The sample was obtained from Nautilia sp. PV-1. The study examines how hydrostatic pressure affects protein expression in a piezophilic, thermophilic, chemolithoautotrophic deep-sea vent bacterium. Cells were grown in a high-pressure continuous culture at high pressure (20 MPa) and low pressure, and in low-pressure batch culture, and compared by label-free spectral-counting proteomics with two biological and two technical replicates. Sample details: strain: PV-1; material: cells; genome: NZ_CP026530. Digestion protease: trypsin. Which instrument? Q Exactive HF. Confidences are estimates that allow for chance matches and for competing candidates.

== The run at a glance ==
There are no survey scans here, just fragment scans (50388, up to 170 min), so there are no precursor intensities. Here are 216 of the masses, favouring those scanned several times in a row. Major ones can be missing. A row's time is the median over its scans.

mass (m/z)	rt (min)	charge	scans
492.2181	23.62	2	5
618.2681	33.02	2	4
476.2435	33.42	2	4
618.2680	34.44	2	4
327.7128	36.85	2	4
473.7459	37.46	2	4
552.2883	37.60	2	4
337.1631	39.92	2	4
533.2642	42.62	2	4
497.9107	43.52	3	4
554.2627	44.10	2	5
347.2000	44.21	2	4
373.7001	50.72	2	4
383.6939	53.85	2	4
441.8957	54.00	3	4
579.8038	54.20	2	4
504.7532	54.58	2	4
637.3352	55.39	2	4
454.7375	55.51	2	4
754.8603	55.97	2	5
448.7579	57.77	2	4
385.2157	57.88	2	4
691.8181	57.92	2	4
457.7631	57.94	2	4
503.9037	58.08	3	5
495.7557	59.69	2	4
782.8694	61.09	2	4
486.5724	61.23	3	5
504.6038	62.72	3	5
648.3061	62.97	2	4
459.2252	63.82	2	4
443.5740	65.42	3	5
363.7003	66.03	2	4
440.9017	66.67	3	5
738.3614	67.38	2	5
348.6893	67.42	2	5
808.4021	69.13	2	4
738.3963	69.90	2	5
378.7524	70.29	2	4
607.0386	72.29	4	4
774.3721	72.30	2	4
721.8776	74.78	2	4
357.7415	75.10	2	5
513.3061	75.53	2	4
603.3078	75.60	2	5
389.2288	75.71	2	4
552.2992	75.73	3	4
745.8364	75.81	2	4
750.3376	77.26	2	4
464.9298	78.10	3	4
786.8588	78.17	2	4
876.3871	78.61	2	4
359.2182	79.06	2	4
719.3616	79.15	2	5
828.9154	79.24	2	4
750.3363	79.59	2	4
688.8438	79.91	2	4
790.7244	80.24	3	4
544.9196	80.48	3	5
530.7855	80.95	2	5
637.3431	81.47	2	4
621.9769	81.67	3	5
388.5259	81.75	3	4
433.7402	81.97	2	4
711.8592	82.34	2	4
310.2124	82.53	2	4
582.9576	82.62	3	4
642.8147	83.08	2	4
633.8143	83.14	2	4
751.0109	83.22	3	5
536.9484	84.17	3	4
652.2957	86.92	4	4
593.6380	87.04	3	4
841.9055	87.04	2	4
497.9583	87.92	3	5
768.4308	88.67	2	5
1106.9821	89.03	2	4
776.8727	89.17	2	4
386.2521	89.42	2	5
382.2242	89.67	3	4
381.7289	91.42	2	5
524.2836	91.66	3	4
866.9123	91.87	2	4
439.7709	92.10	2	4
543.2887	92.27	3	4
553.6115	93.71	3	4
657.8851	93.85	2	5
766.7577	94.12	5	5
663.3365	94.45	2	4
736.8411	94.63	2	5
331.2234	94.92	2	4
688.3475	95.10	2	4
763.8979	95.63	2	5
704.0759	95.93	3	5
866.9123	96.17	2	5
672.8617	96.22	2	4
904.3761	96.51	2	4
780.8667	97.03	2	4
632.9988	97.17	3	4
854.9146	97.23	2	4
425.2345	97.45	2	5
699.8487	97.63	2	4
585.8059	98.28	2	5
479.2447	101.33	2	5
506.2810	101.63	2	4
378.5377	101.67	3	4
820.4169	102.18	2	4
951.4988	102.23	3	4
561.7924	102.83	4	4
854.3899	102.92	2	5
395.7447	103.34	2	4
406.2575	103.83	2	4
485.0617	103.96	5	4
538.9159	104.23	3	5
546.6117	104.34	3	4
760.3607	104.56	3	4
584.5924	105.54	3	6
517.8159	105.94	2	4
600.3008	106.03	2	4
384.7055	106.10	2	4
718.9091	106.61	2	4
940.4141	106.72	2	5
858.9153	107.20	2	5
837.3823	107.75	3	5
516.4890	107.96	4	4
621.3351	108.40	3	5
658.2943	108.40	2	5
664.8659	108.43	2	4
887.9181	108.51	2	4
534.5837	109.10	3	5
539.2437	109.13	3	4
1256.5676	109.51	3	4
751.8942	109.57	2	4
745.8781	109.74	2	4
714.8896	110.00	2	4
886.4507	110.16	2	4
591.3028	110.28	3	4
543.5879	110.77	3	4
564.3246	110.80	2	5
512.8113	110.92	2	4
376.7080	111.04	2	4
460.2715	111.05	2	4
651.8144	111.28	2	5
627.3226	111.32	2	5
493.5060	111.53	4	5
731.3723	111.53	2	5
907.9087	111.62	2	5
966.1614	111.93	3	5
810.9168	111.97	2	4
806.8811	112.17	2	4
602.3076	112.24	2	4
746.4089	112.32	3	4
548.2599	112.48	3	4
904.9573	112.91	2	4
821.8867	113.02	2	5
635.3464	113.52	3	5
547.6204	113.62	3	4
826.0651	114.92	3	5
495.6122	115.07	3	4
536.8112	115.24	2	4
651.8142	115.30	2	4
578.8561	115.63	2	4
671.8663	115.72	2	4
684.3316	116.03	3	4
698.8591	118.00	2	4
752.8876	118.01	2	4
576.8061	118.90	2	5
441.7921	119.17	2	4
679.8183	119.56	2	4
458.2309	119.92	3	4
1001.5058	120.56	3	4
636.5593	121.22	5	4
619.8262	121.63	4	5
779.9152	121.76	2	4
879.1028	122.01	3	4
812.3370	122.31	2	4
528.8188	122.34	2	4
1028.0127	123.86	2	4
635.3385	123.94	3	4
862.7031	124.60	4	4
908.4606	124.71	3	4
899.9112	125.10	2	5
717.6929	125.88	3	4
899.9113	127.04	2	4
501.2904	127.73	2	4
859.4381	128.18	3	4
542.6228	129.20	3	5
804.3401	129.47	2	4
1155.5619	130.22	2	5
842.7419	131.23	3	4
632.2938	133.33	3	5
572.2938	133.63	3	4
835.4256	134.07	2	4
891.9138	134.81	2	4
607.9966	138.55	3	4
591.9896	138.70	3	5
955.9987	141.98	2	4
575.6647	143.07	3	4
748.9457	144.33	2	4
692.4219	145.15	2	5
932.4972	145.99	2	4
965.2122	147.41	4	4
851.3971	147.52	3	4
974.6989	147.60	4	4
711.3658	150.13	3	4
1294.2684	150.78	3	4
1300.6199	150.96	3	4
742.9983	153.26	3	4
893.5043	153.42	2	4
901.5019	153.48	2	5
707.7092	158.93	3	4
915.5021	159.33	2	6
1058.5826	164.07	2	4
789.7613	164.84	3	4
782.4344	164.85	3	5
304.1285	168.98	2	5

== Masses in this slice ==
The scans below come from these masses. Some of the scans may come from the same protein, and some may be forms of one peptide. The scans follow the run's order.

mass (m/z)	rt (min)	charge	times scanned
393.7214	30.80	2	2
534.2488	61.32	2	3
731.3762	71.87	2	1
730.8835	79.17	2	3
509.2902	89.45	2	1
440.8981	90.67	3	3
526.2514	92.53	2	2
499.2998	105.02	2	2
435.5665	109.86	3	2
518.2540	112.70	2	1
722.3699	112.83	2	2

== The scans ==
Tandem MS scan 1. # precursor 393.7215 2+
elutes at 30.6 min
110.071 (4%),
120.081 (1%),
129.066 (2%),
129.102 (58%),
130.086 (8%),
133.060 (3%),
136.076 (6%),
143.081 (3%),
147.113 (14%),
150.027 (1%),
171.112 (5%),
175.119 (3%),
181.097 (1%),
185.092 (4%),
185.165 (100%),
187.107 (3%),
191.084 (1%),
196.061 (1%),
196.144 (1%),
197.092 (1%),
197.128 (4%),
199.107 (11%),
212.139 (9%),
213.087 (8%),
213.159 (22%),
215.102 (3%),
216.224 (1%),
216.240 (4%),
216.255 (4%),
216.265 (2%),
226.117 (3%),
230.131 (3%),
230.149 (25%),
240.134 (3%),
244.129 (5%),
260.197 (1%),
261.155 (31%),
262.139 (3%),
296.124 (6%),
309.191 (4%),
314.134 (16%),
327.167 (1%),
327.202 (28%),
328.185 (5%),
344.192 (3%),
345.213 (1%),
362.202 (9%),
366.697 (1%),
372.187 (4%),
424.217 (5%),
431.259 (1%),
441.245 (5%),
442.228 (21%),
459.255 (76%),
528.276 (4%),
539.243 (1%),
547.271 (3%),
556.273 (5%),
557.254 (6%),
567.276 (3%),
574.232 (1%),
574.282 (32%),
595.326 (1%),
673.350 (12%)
Peaks accounted for: a2 at 185.165, y4 at 459.255, y5 at 574.282, y2 at 261.155, PTK internal at 327.202, TK internal at 230.149, b2 at 213.159, y4-NH3 at 442.228, DPT internal at 314.134, y6 at 673.350, PT internal at 199.107, y3 at 362.202, TK-H2O internal at 212.139, DP internal at 213.087, y5-NH3 at 557.254, DPT-H2O internal at 296.124, y4-H2O at 441.245, y2-NH3 at 244.129, y5-H2O at 556.273, PT-CO internal at 171.112, b3 at 328.185, PTK-H2O internal at 309.191, DP-CO internal at 185.092, y3-H2O at 344.192, y1 at 133.060, y4 2+ at 230.131, VD-CO internal at 187.107, VD internal at 215.102, PT-H2O internal at 181.097
Best hit: IVDPTKN (99%)
Source protein: Ketol-acid reductoisomerase (NADP(+)) (ilvC, B9LA88, Nautilia profundicola)

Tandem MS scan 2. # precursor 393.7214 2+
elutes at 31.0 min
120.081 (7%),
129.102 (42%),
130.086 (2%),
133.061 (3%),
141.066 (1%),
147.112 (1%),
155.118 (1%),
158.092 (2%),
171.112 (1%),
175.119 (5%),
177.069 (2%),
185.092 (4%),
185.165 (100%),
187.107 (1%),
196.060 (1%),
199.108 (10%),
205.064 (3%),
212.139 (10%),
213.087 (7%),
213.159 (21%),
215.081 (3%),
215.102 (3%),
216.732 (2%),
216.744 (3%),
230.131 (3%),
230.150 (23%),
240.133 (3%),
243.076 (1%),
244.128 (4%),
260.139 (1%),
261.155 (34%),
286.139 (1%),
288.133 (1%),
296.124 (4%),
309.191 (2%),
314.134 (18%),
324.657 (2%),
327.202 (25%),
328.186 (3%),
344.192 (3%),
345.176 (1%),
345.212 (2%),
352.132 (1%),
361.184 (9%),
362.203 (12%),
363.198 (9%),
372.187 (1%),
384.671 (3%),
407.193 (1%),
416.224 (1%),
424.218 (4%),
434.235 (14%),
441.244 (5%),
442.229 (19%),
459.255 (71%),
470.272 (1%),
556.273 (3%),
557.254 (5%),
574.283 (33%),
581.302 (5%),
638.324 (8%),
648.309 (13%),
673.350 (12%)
Same precursor as scan 1 and at about the same time. Recurring here: that scan's b3, y1, y2, y3, y4, y4 2+, y5 and y6.
Peaks accounted for: a2 at 185.165, y4 at 459.255, y2 at 261.155, y5 at 574.283, PTK internal at 327.202, TK internal at 230.150, b2 at 213.159, y4-NH3 at 442.229, DPT internal at 314.134, y6 at 673.350, y3 at 362.203, PT internal at 199.108, TK-H2O internal at 212.139, DP internal at 213.087, y5-NH3 at 557.254, y4-H2O at 441.244, DPT-H2O internal at 296.124, y2-NH3 at 244.128, DP-CO internal at 185.092, y1 at 133.061, y3-H2O at 344.192, b3 at 328.186, y4 2+ at 230.131, y5-H2O at 556.273, VD internal at 215.102, PTK-H2O internal at 309.191, y3-NH3 at 345.176, PT-CO internal at 171.112, VD-CO internal at 187.107
Best hit: IVDPTKN (99%)
Source protein: Ketol-acid reductoisomerase (NADP(+)) (ilvC, B9LA88, Nautilia profundicola)
Probable co-eluting peptide: M(+15.99)GFASTR (2+), giving y1 at 175.119, b2 at 205.064, b3 at 352.132, y3 at 363.198, y4 at 434.235, y5 at 581.302, y6 at 638.324

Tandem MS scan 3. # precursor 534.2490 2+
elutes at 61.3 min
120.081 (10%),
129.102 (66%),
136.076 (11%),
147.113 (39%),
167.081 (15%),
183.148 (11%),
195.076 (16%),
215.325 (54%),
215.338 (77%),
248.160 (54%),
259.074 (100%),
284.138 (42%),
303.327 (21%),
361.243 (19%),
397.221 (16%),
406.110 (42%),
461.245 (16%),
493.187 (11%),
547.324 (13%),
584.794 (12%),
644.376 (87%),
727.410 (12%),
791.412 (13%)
Peaks accounted for: b2-H2O at 259.074, y5 at 644.376, y1-H2O at 129.102, y2 at 248.160, b3-H2O at 406.110, PW internal at 284.138, y1 at 147.113, y3 at 361.243, PWI internal at 397.221, y4 at 547.324, y6 at 791.412, y6-CH4SO at 727.410
Best hit: EM(+15.99)M(+15.99)PWITK (99%)
Source protein: Ketol-acid reductoisomerase (NADP(+)) (ilvC, B9LA88, Nautilia profundicola)

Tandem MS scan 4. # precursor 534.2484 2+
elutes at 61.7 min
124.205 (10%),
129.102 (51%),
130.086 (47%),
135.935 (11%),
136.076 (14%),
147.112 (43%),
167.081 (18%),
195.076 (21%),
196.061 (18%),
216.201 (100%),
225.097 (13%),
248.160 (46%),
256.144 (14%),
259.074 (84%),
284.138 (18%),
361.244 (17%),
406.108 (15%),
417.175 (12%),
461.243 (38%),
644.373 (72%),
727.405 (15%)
The same precursor as scan 3 and at about the same time. Shared peaks include that scan's y1, y2, y3 and y5.
Peaks accounted for: b2-H2O at 259.074, y5 at 644.373, y1-H2O at 129.102, y1-NH3 at 130.086, y2 at 248.160, y1 at 147.112, PW internal at 284.138, y3 at 361.244, b3-H2O at 406.108, PW-CO internal at 256.144
Best hit: EM(+15.99)M(+15.99)PWITK (99%)
Source protein: Ketol-acid reductoisomerase (NADP(+)) (ilvC, B9LA88, Nautilia profundicola)

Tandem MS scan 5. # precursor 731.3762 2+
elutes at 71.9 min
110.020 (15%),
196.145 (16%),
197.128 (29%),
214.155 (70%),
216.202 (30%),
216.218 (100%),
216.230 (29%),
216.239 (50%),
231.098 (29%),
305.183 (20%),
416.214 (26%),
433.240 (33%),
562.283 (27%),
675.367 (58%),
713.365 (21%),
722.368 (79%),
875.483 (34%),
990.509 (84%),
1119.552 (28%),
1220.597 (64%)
Peaks accounted for: y9 at 990.509, precursor-H2O 2+ at 722.368, a2 at 214.155, y11 at 1220.597, y6 at 675.367, y8 at 875.483, y4 at 433.240, TE internal at 231.098, y10 at 1119.552, y5 at 562.283, y4-NH3 at 416.214, y3 at 305.183
Best hit: QLTEN(+0.98)SLLEQTGK (99%)
Source protein: Ketol-acid reductoisomerase (NADP(+)) (ilvC, B9LA88, Nautilia profundicola)

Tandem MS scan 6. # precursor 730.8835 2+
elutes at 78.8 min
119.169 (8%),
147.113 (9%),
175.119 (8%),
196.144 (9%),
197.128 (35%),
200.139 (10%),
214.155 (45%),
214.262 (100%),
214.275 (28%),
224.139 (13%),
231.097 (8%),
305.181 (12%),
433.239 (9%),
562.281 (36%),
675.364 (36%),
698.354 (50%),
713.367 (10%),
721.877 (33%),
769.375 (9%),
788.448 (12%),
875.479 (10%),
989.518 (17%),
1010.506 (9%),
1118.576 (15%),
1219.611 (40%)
Relative to scan 5, the neutral mass is about 0.99 Da lighter. Recurring here: scan 5's y3, y4, y5, y6 and y8. Moved by the same mass: scan 5's y9 to 989.518, y11 to 1219.611.
Peaks accounted for: a2 at 214.155, y11 at 1219.611, y6 at 675.364, y5 at 562.281, precursor-H2O 2+ at 721.877, y9 at 989.518, b2-H2O at 224.139, y7 at 788.448, y3 at 305.181, y8 at 875.479, y4 at 433.239, b9-H2O at 1010.506, b7-NH3 at 769.375, y1 at 147.113, TE internal at 231.097
Best hit: QLTENSLLEQTGK (99%)
Source protein: Ketol-acid reductoisomerase (NADP(+)) (ilvC, B9LA88, Nautilia profundicola)

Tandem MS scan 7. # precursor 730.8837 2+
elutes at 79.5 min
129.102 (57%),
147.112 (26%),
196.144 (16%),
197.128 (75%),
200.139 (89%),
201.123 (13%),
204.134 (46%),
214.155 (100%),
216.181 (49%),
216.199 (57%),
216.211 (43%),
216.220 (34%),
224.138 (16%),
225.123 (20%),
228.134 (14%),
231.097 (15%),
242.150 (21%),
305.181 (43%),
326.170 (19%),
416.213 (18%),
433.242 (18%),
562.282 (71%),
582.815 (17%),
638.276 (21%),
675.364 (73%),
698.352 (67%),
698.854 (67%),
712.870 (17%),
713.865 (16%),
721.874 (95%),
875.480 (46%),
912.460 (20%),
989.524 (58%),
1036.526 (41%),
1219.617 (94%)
The same precursor as scan 6. Shared peaks include scan 6's y1, y3, y4, y5, y6, y8, y9 and y11.
Peaks accounted for: a2 at 214.155, precursor-H2O 2+ at 721.874, y11 at 1219.617, y6 at 675.364, y5 at 562.282, y9 at 989.524, y1-H2O at 129.102, y2 at 204.134, y8 at 875.480, y3 at 305.181, y1 at 147.112, b2 at 242.150, b2-NH3 at 225.123, b3-NH3 at 326.170, y4 at 433.242, y4-NH3 at 416.213, b2-H2O at 224.138, TE internal at 231.097, SL internal at 201.123
Best hit: QLTENSLLEQTGK (99%)
Source protein: Ketol-acid reductoisomerase (NADP(+)) (ilvC, B9LA88, Nautilia profundicola)

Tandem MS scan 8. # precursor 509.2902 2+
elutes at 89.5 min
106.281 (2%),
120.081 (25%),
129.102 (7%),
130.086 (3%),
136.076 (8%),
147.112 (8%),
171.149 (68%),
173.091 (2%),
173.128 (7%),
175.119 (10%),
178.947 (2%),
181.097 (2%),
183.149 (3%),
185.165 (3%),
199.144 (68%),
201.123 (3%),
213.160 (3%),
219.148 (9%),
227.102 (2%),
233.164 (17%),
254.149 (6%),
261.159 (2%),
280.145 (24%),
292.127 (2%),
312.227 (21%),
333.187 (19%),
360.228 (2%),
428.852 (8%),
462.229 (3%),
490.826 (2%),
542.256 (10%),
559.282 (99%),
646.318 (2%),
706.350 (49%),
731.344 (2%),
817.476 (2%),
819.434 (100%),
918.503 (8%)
Peaks accounted for: y7 at 819.434, y5 at 559.282, a2 at 171.149, b2 at 199.144, y6 at 706.350, imm F at 120.081, y5 2+ at 280.145, b3 at 312.227, y3 at 333.187, LF-CO internal at 233.164, y5-NH3 at 542.256, y1 at 175.119, y8 at 918.503, VL-CO internal at 185.165, y4 at 462.229, VL internal at 213.160, PE internal at 227.102, VLF internal at 360.228, LF internal at 261.159
Best hit: VVLFPEGTR (99%)
Source protein: 1-acyl-sn-glycerol-3-phosphate acyltransferase (NAMH_0646, B9L8V0, Nautilia profundicola)

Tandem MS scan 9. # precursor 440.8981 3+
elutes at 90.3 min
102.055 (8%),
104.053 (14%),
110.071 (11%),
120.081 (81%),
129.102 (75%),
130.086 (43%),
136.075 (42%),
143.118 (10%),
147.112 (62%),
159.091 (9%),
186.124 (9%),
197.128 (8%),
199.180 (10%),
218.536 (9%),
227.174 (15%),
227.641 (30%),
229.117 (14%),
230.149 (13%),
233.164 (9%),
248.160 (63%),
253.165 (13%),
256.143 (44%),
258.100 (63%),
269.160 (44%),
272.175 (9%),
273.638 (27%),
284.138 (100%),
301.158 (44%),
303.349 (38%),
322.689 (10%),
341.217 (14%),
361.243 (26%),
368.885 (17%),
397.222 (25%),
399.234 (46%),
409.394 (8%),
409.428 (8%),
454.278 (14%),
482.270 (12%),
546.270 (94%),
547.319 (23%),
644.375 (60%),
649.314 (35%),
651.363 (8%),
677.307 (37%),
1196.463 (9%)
Compared with scan 3, this peptide measures about 253.19 Da heavier. Recurring here: scan 3's y1, y2, y3, y4 and y5.
Peaks accounted for: b4 at 546.270, y1-H2O at 129.102, y2 at 248.160, y1 at 147.112, y5 at 644.375, b3 at 399.234, y1-NH3 at 130.086, b5 at 677.307, a5 at 649.314, b4 2+ at 273.638, y3 at 361.243, PWI internal at 397.222, y4 at 547.319, imm M at 104.053, b2-NH3 at 253.165, y2-H2O at 230.149, b4-CH4SO at 482.270, y5 2+ at 322.689, imm W at 159.091, imm E at 102.055
Best hit: LREM(+15.99)MPWITK (99%)
Source protein: Ketol-acid reductoisomerase (NADP(+)) (ilvC, B9LA88, Nautilia profundicola)

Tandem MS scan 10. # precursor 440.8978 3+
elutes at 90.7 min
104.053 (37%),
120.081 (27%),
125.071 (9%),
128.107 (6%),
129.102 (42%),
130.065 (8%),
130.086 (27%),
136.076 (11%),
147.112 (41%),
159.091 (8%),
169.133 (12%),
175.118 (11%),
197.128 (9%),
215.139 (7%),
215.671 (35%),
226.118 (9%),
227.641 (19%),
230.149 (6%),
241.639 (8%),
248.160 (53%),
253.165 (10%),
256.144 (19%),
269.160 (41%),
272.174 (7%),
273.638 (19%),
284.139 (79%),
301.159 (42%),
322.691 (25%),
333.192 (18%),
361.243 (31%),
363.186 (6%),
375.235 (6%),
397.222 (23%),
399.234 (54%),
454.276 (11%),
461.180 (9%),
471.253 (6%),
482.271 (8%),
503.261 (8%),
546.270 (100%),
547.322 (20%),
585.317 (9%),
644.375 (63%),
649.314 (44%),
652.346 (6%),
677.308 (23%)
Same precursor as scan 9 and at about the same time. Shared peaks include scan 9's b4 2+, b5, y1, y2, y3, y4, y5 and y5 2+.
Peaks accounted for: b4 at 546.270, PW internal at 284.139, y5 at 644.375, b3 at 399.234, y2 at 248.160, a5 at 649.314, y1-H2O at 129.102, y1 at 147.112, imm M at 104.053, y3 at 361.243, y1-NH3 at 130.086, y5 2+ at 322.691, b5 at 677.308, PWI internal at 397.222, y4 at 547.322, b4 2+ at 273.638, PW-CO internal at 256.144, b2-NH3 at 253.165, IT-H2O internal at 197.128, b4-CH4SO at 482.271, imm W at 159.091, IT internal at 215.139, y2-H2O at 230.149
Best hit: LREM(+15.99)MPWITK (99%)
Source protein: Ketol-acid reductoisomerase (NADP(+)) (ilvC, B9LA88, Nautilia profundicola)

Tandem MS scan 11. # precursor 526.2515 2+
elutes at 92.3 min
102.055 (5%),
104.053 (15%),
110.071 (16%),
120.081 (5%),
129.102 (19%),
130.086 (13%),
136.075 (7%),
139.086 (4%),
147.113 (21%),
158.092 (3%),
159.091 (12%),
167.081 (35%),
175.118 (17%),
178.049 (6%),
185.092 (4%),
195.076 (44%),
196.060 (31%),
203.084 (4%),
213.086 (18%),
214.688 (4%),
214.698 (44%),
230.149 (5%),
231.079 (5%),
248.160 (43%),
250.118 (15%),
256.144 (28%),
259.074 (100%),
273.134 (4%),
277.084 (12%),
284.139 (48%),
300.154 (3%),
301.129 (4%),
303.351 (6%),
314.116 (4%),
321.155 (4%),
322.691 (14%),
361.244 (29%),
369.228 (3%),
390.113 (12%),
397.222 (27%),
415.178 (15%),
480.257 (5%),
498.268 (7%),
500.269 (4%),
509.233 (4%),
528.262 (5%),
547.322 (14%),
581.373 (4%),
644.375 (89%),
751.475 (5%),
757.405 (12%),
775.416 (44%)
Against scan 4, the neutral mass is about 15.99 Da lighter. Shared peaks include that scan's y1, y2, y3 and y5.
Peaks accounted for: b2-H2O at 259.074, y5 at 644.375, PW internal at 284.139, y6 at 775.416, y2 at 248.160, y3 at 361.244, PW-CO internal at 256.144, PWI internal at 397.222, y1 at 147.113, y1-H2O at 129.102, b2-CH4SO at 213.086, imm M at 104.053, MPW internal at 415.178, y5 2+ at 322.691, y4 at 547.322, y1-NH3 at 130.086, b2 at 277.084, y6-H2O at 757.405, b3-H2O at 390.113, imm W at 159.091, PWIT internal at 498.268, a1 at 102.055, y2-H2O at 230.149, MPWI internal at 528.262
Best hit: EM(+15.99)MPWITK (99%)
Source protein: Ketol-acid reductoisomerase (NADP(+)) (ilvC, B9LA88, Nautilia profundicola)

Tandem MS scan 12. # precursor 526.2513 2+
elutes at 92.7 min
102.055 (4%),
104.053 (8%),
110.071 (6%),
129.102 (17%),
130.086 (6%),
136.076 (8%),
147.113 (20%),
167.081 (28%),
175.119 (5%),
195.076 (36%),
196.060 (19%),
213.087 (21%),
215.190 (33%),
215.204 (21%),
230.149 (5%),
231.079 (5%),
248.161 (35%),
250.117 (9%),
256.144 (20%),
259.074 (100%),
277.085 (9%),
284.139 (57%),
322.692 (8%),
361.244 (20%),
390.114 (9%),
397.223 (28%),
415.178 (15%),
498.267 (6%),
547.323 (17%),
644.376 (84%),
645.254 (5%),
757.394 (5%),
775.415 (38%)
Same precursor as scan 11 and at about the same time. Shared peaks include that scan's b2, y1, y2, y3, y4, y5, y5 2+ and y6.
Peaks accounted for: b2-H2O at 259.074, y5 at 644.376, PW internal at 284.139, y6 at 775.415, y2 at 248.161, PWI internal at 397.223, b2-CH4SO at 213.087, y3 at 361.244, y1 at 147.113, PW-CO internal at 256.144, y1-H2O at 129.102, y4 at 547.323, MPW internal at 415.178, b3-H2O at 390.114, b2 at 277.085, imm M at 104.053, y5 2+ at 322.692, y1-NH3 at 130.086, PWIT internal at 498.267, y2-H2O at 230.149, a1 at 102.055
Best hit: EM(+15.99)MPWITK (99%)
Source protein: Ketol-acid reductoisomerase (NADP(+)) (ilvC, B9LA88, Nautilia profundicola)

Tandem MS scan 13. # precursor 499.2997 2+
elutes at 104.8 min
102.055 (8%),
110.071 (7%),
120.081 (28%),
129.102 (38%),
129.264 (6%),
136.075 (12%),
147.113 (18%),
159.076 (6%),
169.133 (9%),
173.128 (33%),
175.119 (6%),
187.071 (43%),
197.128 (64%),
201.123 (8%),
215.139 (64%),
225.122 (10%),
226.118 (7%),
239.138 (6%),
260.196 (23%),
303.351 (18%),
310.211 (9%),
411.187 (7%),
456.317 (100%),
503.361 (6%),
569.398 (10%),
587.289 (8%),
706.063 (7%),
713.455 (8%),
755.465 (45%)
Peaks accounted for: y4 at 456.317, a2 at 215.139, PV internal at 197.128, y7 at 755.465, GE internal at 187.071, y1-H2O at 129.102, y2 at 260.196, y1 at 147.113, y5 at 569.398, b2-H2O at 225.122, PV-CO internal at 169.133, IPV internal at 310.211, a1 at 102.055, b4-H2O at 411.187, GE-CO internal at 159.076
Best hit: ELGEIPVIK (95%)
Source protein: 1-acyl-sn-glycerol-3-phosphate acyltransferase (NAMH_0646, B9L8V0, Nautilia profundicola)

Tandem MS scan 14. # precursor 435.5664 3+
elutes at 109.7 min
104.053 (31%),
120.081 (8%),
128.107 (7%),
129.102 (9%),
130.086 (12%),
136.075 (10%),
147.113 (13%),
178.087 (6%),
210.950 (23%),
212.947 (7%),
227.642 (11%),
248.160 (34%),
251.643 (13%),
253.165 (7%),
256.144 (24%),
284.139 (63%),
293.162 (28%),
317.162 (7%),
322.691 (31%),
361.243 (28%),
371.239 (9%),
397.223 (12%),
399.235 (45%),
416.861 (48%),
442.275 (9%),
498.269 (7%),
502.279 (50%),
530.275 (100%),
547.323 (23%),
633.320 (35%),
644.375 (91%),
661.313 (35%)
Against scan 10, this peptide measures about 15.99 Da lighter. Recurring here: scan 10's b3, y1, y2, y3, y4, y5 and y5 2+. Shifted by that mass: that scan's b4 to 530.275, b5 to 661.313.
Peaks accounted for: b4 at 530.275, y5 at 644.375, PW internal at 284.139, a4 at 502.279, b3 at 399.235, a5 at 633.320, b5 at 661.313, y2 at 248.160, imm M at 104.053, y5 2+ at 322.691, y3 at 361.243, PW-CO internal at 256.144, y4 at 547.323, y1 at 147.113, PWI internal at 397.223, y1-NH3 at 130.086, y1-H2O at 129.102, a3 at 371.239, b2-NH3 at 253.165, PWIT internal at 498.269
Best hit: LREMMPWITK (99%)
Source protein: Ketol-acid reductoisomerase (NADP(+)) (ilvC, B9LA88, Nautilia profundicola)

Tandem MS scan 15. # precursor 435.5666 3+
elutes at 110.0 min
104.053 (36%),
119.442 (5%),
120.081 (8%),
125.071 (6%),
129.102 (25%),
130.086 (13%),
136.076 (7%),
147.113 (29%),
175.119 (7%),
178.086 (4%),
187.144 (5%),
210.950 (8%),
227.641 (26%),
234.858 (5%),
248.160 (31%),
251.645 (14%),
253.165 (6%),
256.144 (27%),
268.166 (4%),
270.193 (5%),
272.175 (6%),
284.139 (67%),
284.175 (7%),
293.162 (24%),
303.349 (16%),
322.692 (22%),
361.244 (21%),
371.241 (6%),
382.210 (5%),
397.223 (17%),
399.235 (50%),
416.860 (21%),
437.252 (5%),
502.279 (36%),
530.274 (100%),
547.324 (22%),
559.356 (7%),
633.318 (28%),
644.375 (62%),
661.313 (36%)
The same precursor as scan 14 and at about the same time. Recurring here: that scan's b4, b5, y1, y2, y3, y4, y5 and y5 2+.
Peaks accounted for: b4 at 530.274, PW internal at 284.139, y5 at 644.375, b3 at 399.235, imm M at 104.053, b5 at 661.313, a4 at 502.279, y2 at 248.160, y1 at 147.113, a5 at 633.318, PW-CO internal at 256.144, y1-H2O at 129.102, y4 at 547.324, y5 2+ at 322.692, y3 at 361.244, PWI internal at 397.223, y1-NH3 at 130.086, a3 at 371.241, b2-NH3 at 253.165, b3-NH3 at 382.210, b2 at 270.193
Best hit: LREMMPWITK (99%)
Source protein: Ketol-acid reductoisomerase (NADP(+)) (ilvC, B9LA88, Nautilia profundicola)

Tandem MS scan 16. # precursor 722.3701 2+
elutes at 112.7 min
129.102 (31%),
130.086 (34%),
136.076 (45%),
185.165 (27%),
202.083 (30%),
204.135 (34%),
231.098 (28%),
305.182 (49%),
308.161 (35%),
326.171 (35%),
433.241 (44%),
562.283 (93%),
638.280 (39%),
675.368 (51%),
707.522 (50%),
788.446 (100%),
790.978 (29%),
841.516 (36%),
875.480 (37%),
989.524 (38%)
Relative to scan 6, the neutral mass is about 17.03 Da lighter. Recurring here: that scan's y3, y4, y5, y6, y7, y8 and y9.
Peaks accounted for: y7 at 788.446, y5 at 562.283, y6 at 675.368, y3 at 305.182, y4 at 433.241, b6-H2O at 638.280, y9 at 989.524, y8 at 875.480, b3-H2O at 308.161, b3 at 326.171, y1-NH3 at 130.086, y2 at 204.135, y1-H2O at 129.102, NS internal at 202.083, TE internal at 231.098
Best hit: (-17.03)-QLTENSLLEQTGK (99%)
Source protein: Ketol-acid reductoisomerase (NADP(+)) (ilvC, B9LA88, Nautilia profundicola)

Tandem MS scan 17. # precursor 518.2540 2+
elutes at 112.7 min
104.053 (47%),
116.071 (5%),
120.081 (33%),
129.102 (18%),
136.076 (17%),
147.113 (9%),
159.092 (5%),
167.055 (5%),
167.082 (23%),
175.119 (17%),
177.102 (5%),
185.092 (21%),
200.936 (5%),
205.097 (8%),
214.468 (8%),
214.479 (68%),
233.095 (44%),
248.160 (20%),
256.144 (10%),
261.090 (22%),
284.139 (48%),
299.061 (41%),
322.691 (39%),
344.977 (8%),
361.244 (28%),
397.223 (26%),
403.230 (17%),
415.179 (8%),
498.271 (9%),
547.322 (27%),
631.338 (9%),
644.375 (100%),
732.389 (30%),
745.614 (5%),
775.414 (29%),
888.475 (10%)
Against scan 12, this peptide measures about 15.99 Da lighter. Recurring here: that scan's y1, y2, y3, y4, y5, y5 2+ and y6. Shifted by that mass: scan 12's b2 to 261.090.
Peaks accounted for: y5 at 644.375, PW internal at 284.139, imm M at 104.053, a2 at 233.095, y5 2+ at 322.691, y6 at 775.414, y3 at 361.244, y4 at 547.322, PWI internal at 397.223, b2 at 261.090, y2 at 248.160, y1-H2O at 129.102, PW-CO internal at 256.144, PWIT internal at 498.271, y1 at 147.113, MPW internal at 415.179, imm W at 159.092
Best hit: EMMPWITK (99%)
Source protein: Ketol-acid reductoisomerase (NADP(+)) (ilvC, B9LA88, Nautilia profundicola)

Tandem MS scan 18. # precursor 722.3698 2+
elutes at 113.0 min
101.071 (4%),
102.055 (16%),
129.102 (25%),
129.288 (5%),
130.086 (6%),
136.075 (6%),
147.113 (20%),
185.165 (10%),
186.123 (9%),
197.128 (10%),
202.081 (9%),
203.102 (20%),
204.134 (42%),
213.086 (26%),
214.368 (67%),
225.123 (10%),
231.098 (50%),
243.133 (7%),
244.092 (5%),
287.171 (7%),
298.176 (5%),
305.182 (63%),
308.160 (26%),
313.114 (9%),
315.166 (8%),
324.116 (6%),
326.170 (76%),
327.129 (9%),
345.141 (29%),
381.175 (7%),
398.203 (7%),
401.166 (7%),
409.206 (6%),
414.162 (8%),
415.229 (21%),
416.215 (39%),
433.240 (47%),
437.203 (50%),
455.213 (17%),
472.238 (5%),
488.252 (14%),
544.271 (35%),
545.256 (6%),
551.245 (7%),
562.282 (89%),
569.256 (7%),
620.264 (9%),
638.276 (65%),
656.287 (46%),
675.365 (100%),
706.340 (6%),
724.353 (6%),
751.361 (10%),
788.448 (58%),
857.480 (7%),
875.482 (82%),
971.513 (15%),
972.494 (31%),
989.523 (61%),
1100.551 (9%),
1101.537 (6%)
Same precursor as scan 16 and at about the same time. Recurring here: scan 16's y2, y3, y4, y5, y6, y7, y8 and y9.
Peaks accounted for: y6 at 675.365, y5 at 562.282, y8 at 875.482, b3 at 326.170, b6-H2O at 638.276, y3 at 305.182, y9 at 989.523, y7 at 788.448, TE internal at 231.098, b4-H2O at 437.203, y4 at 433.240, b6 at 656.287, y2 at 204.134, y4-NH3 at 416.215, y5-H2O at 544.271, y9-NH3 at 972.494, TEN internal at 345.141, b3-H2O at 308.160, TE-H2O internal at 213.086, y1-H2O at 129.102, y4-H2O at 415.229, y1 at 147.113, TE-CO internal at 203.102, b4 at 455.213, imm E at 102.055, y9-H2O at 971.513, b2 at 225.123, b7-H2O at 751.361, a2 at 197.128, NS internal at 202.081, y10-H2O at 1100.551, TEN-H2O internal at 327.129, y2-H2O at 186.123, NSL internal at 315.166, y3-H2O at 287.171, b5-H2O at 551.245, LE internal at 243.133, b5 at 569.256, y1-NH3 at 130.086, y10-NH3 at 1101.537, y5-NH3 at 545.256, EN internal at 244.092, LEQT internal at 472.238, a3 at 298.176, imm Q at 101.071
Best hit: (-17.03)-QLTENSLLEQTGK (99%)
Source protein: Ketol-acid reductoisomerase (NADP(+)) (ilvC, B9LA88, Nautilia profundicola)

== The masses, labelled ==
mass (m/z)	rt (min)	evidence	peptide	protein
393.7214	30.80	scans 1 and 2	IVDPTKN	ilvC
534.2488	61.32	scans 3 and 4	EM(+15.99)M(+15.99)PWITK	ilvC
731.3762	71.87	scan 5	QLTEN(+0.98)SLLEQTGK	ilvC
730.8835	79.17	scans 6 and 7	QLTENSLLEQTGK	ilvC
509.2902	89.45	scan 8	VVLFPEGTR	1-acyl-sn-glycerol-3-phosphate acyltransferase (B9L8V0)
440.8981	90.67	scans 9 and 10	LREM(+15.99)MPWITK	ilvC
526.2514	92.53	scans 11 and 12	EM(+15.99)MPWITK	ilvC
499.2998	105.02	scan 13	ELGEIPVIK	1-acyl-sn-glycerol-3-phosphate acyltransferase (B9L8V0)
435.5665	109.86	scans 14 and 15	LREMMPWITK	ilvC
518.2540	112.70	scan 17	EMMPWITK	ilvC
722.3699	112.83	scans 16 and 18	(-17.03)-QLTENSLLEQTGK	ilvC

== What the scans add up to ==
- Scans 1, 2, 3, 4, 5, 6, 7, 9, 10, 11, 12, 14, 15, 16, 17 and 18: 4 peptides of Ketol-acid reductoisomerase (NADP(+)) (ilvC, B9LA88, Nautilia profundicola). These scans cover residues 307-319, 321-330 and 333-339 of its 339 residues.
- Scans 8 and 13: 2 peptides of 1-acyl-sn-glycerol-3-phosphate acyltransferase (NAMH_0646, B9L8V0, Nautilia profundicola). These scans cover residues 94-102 and 138-146 of its 230 residues.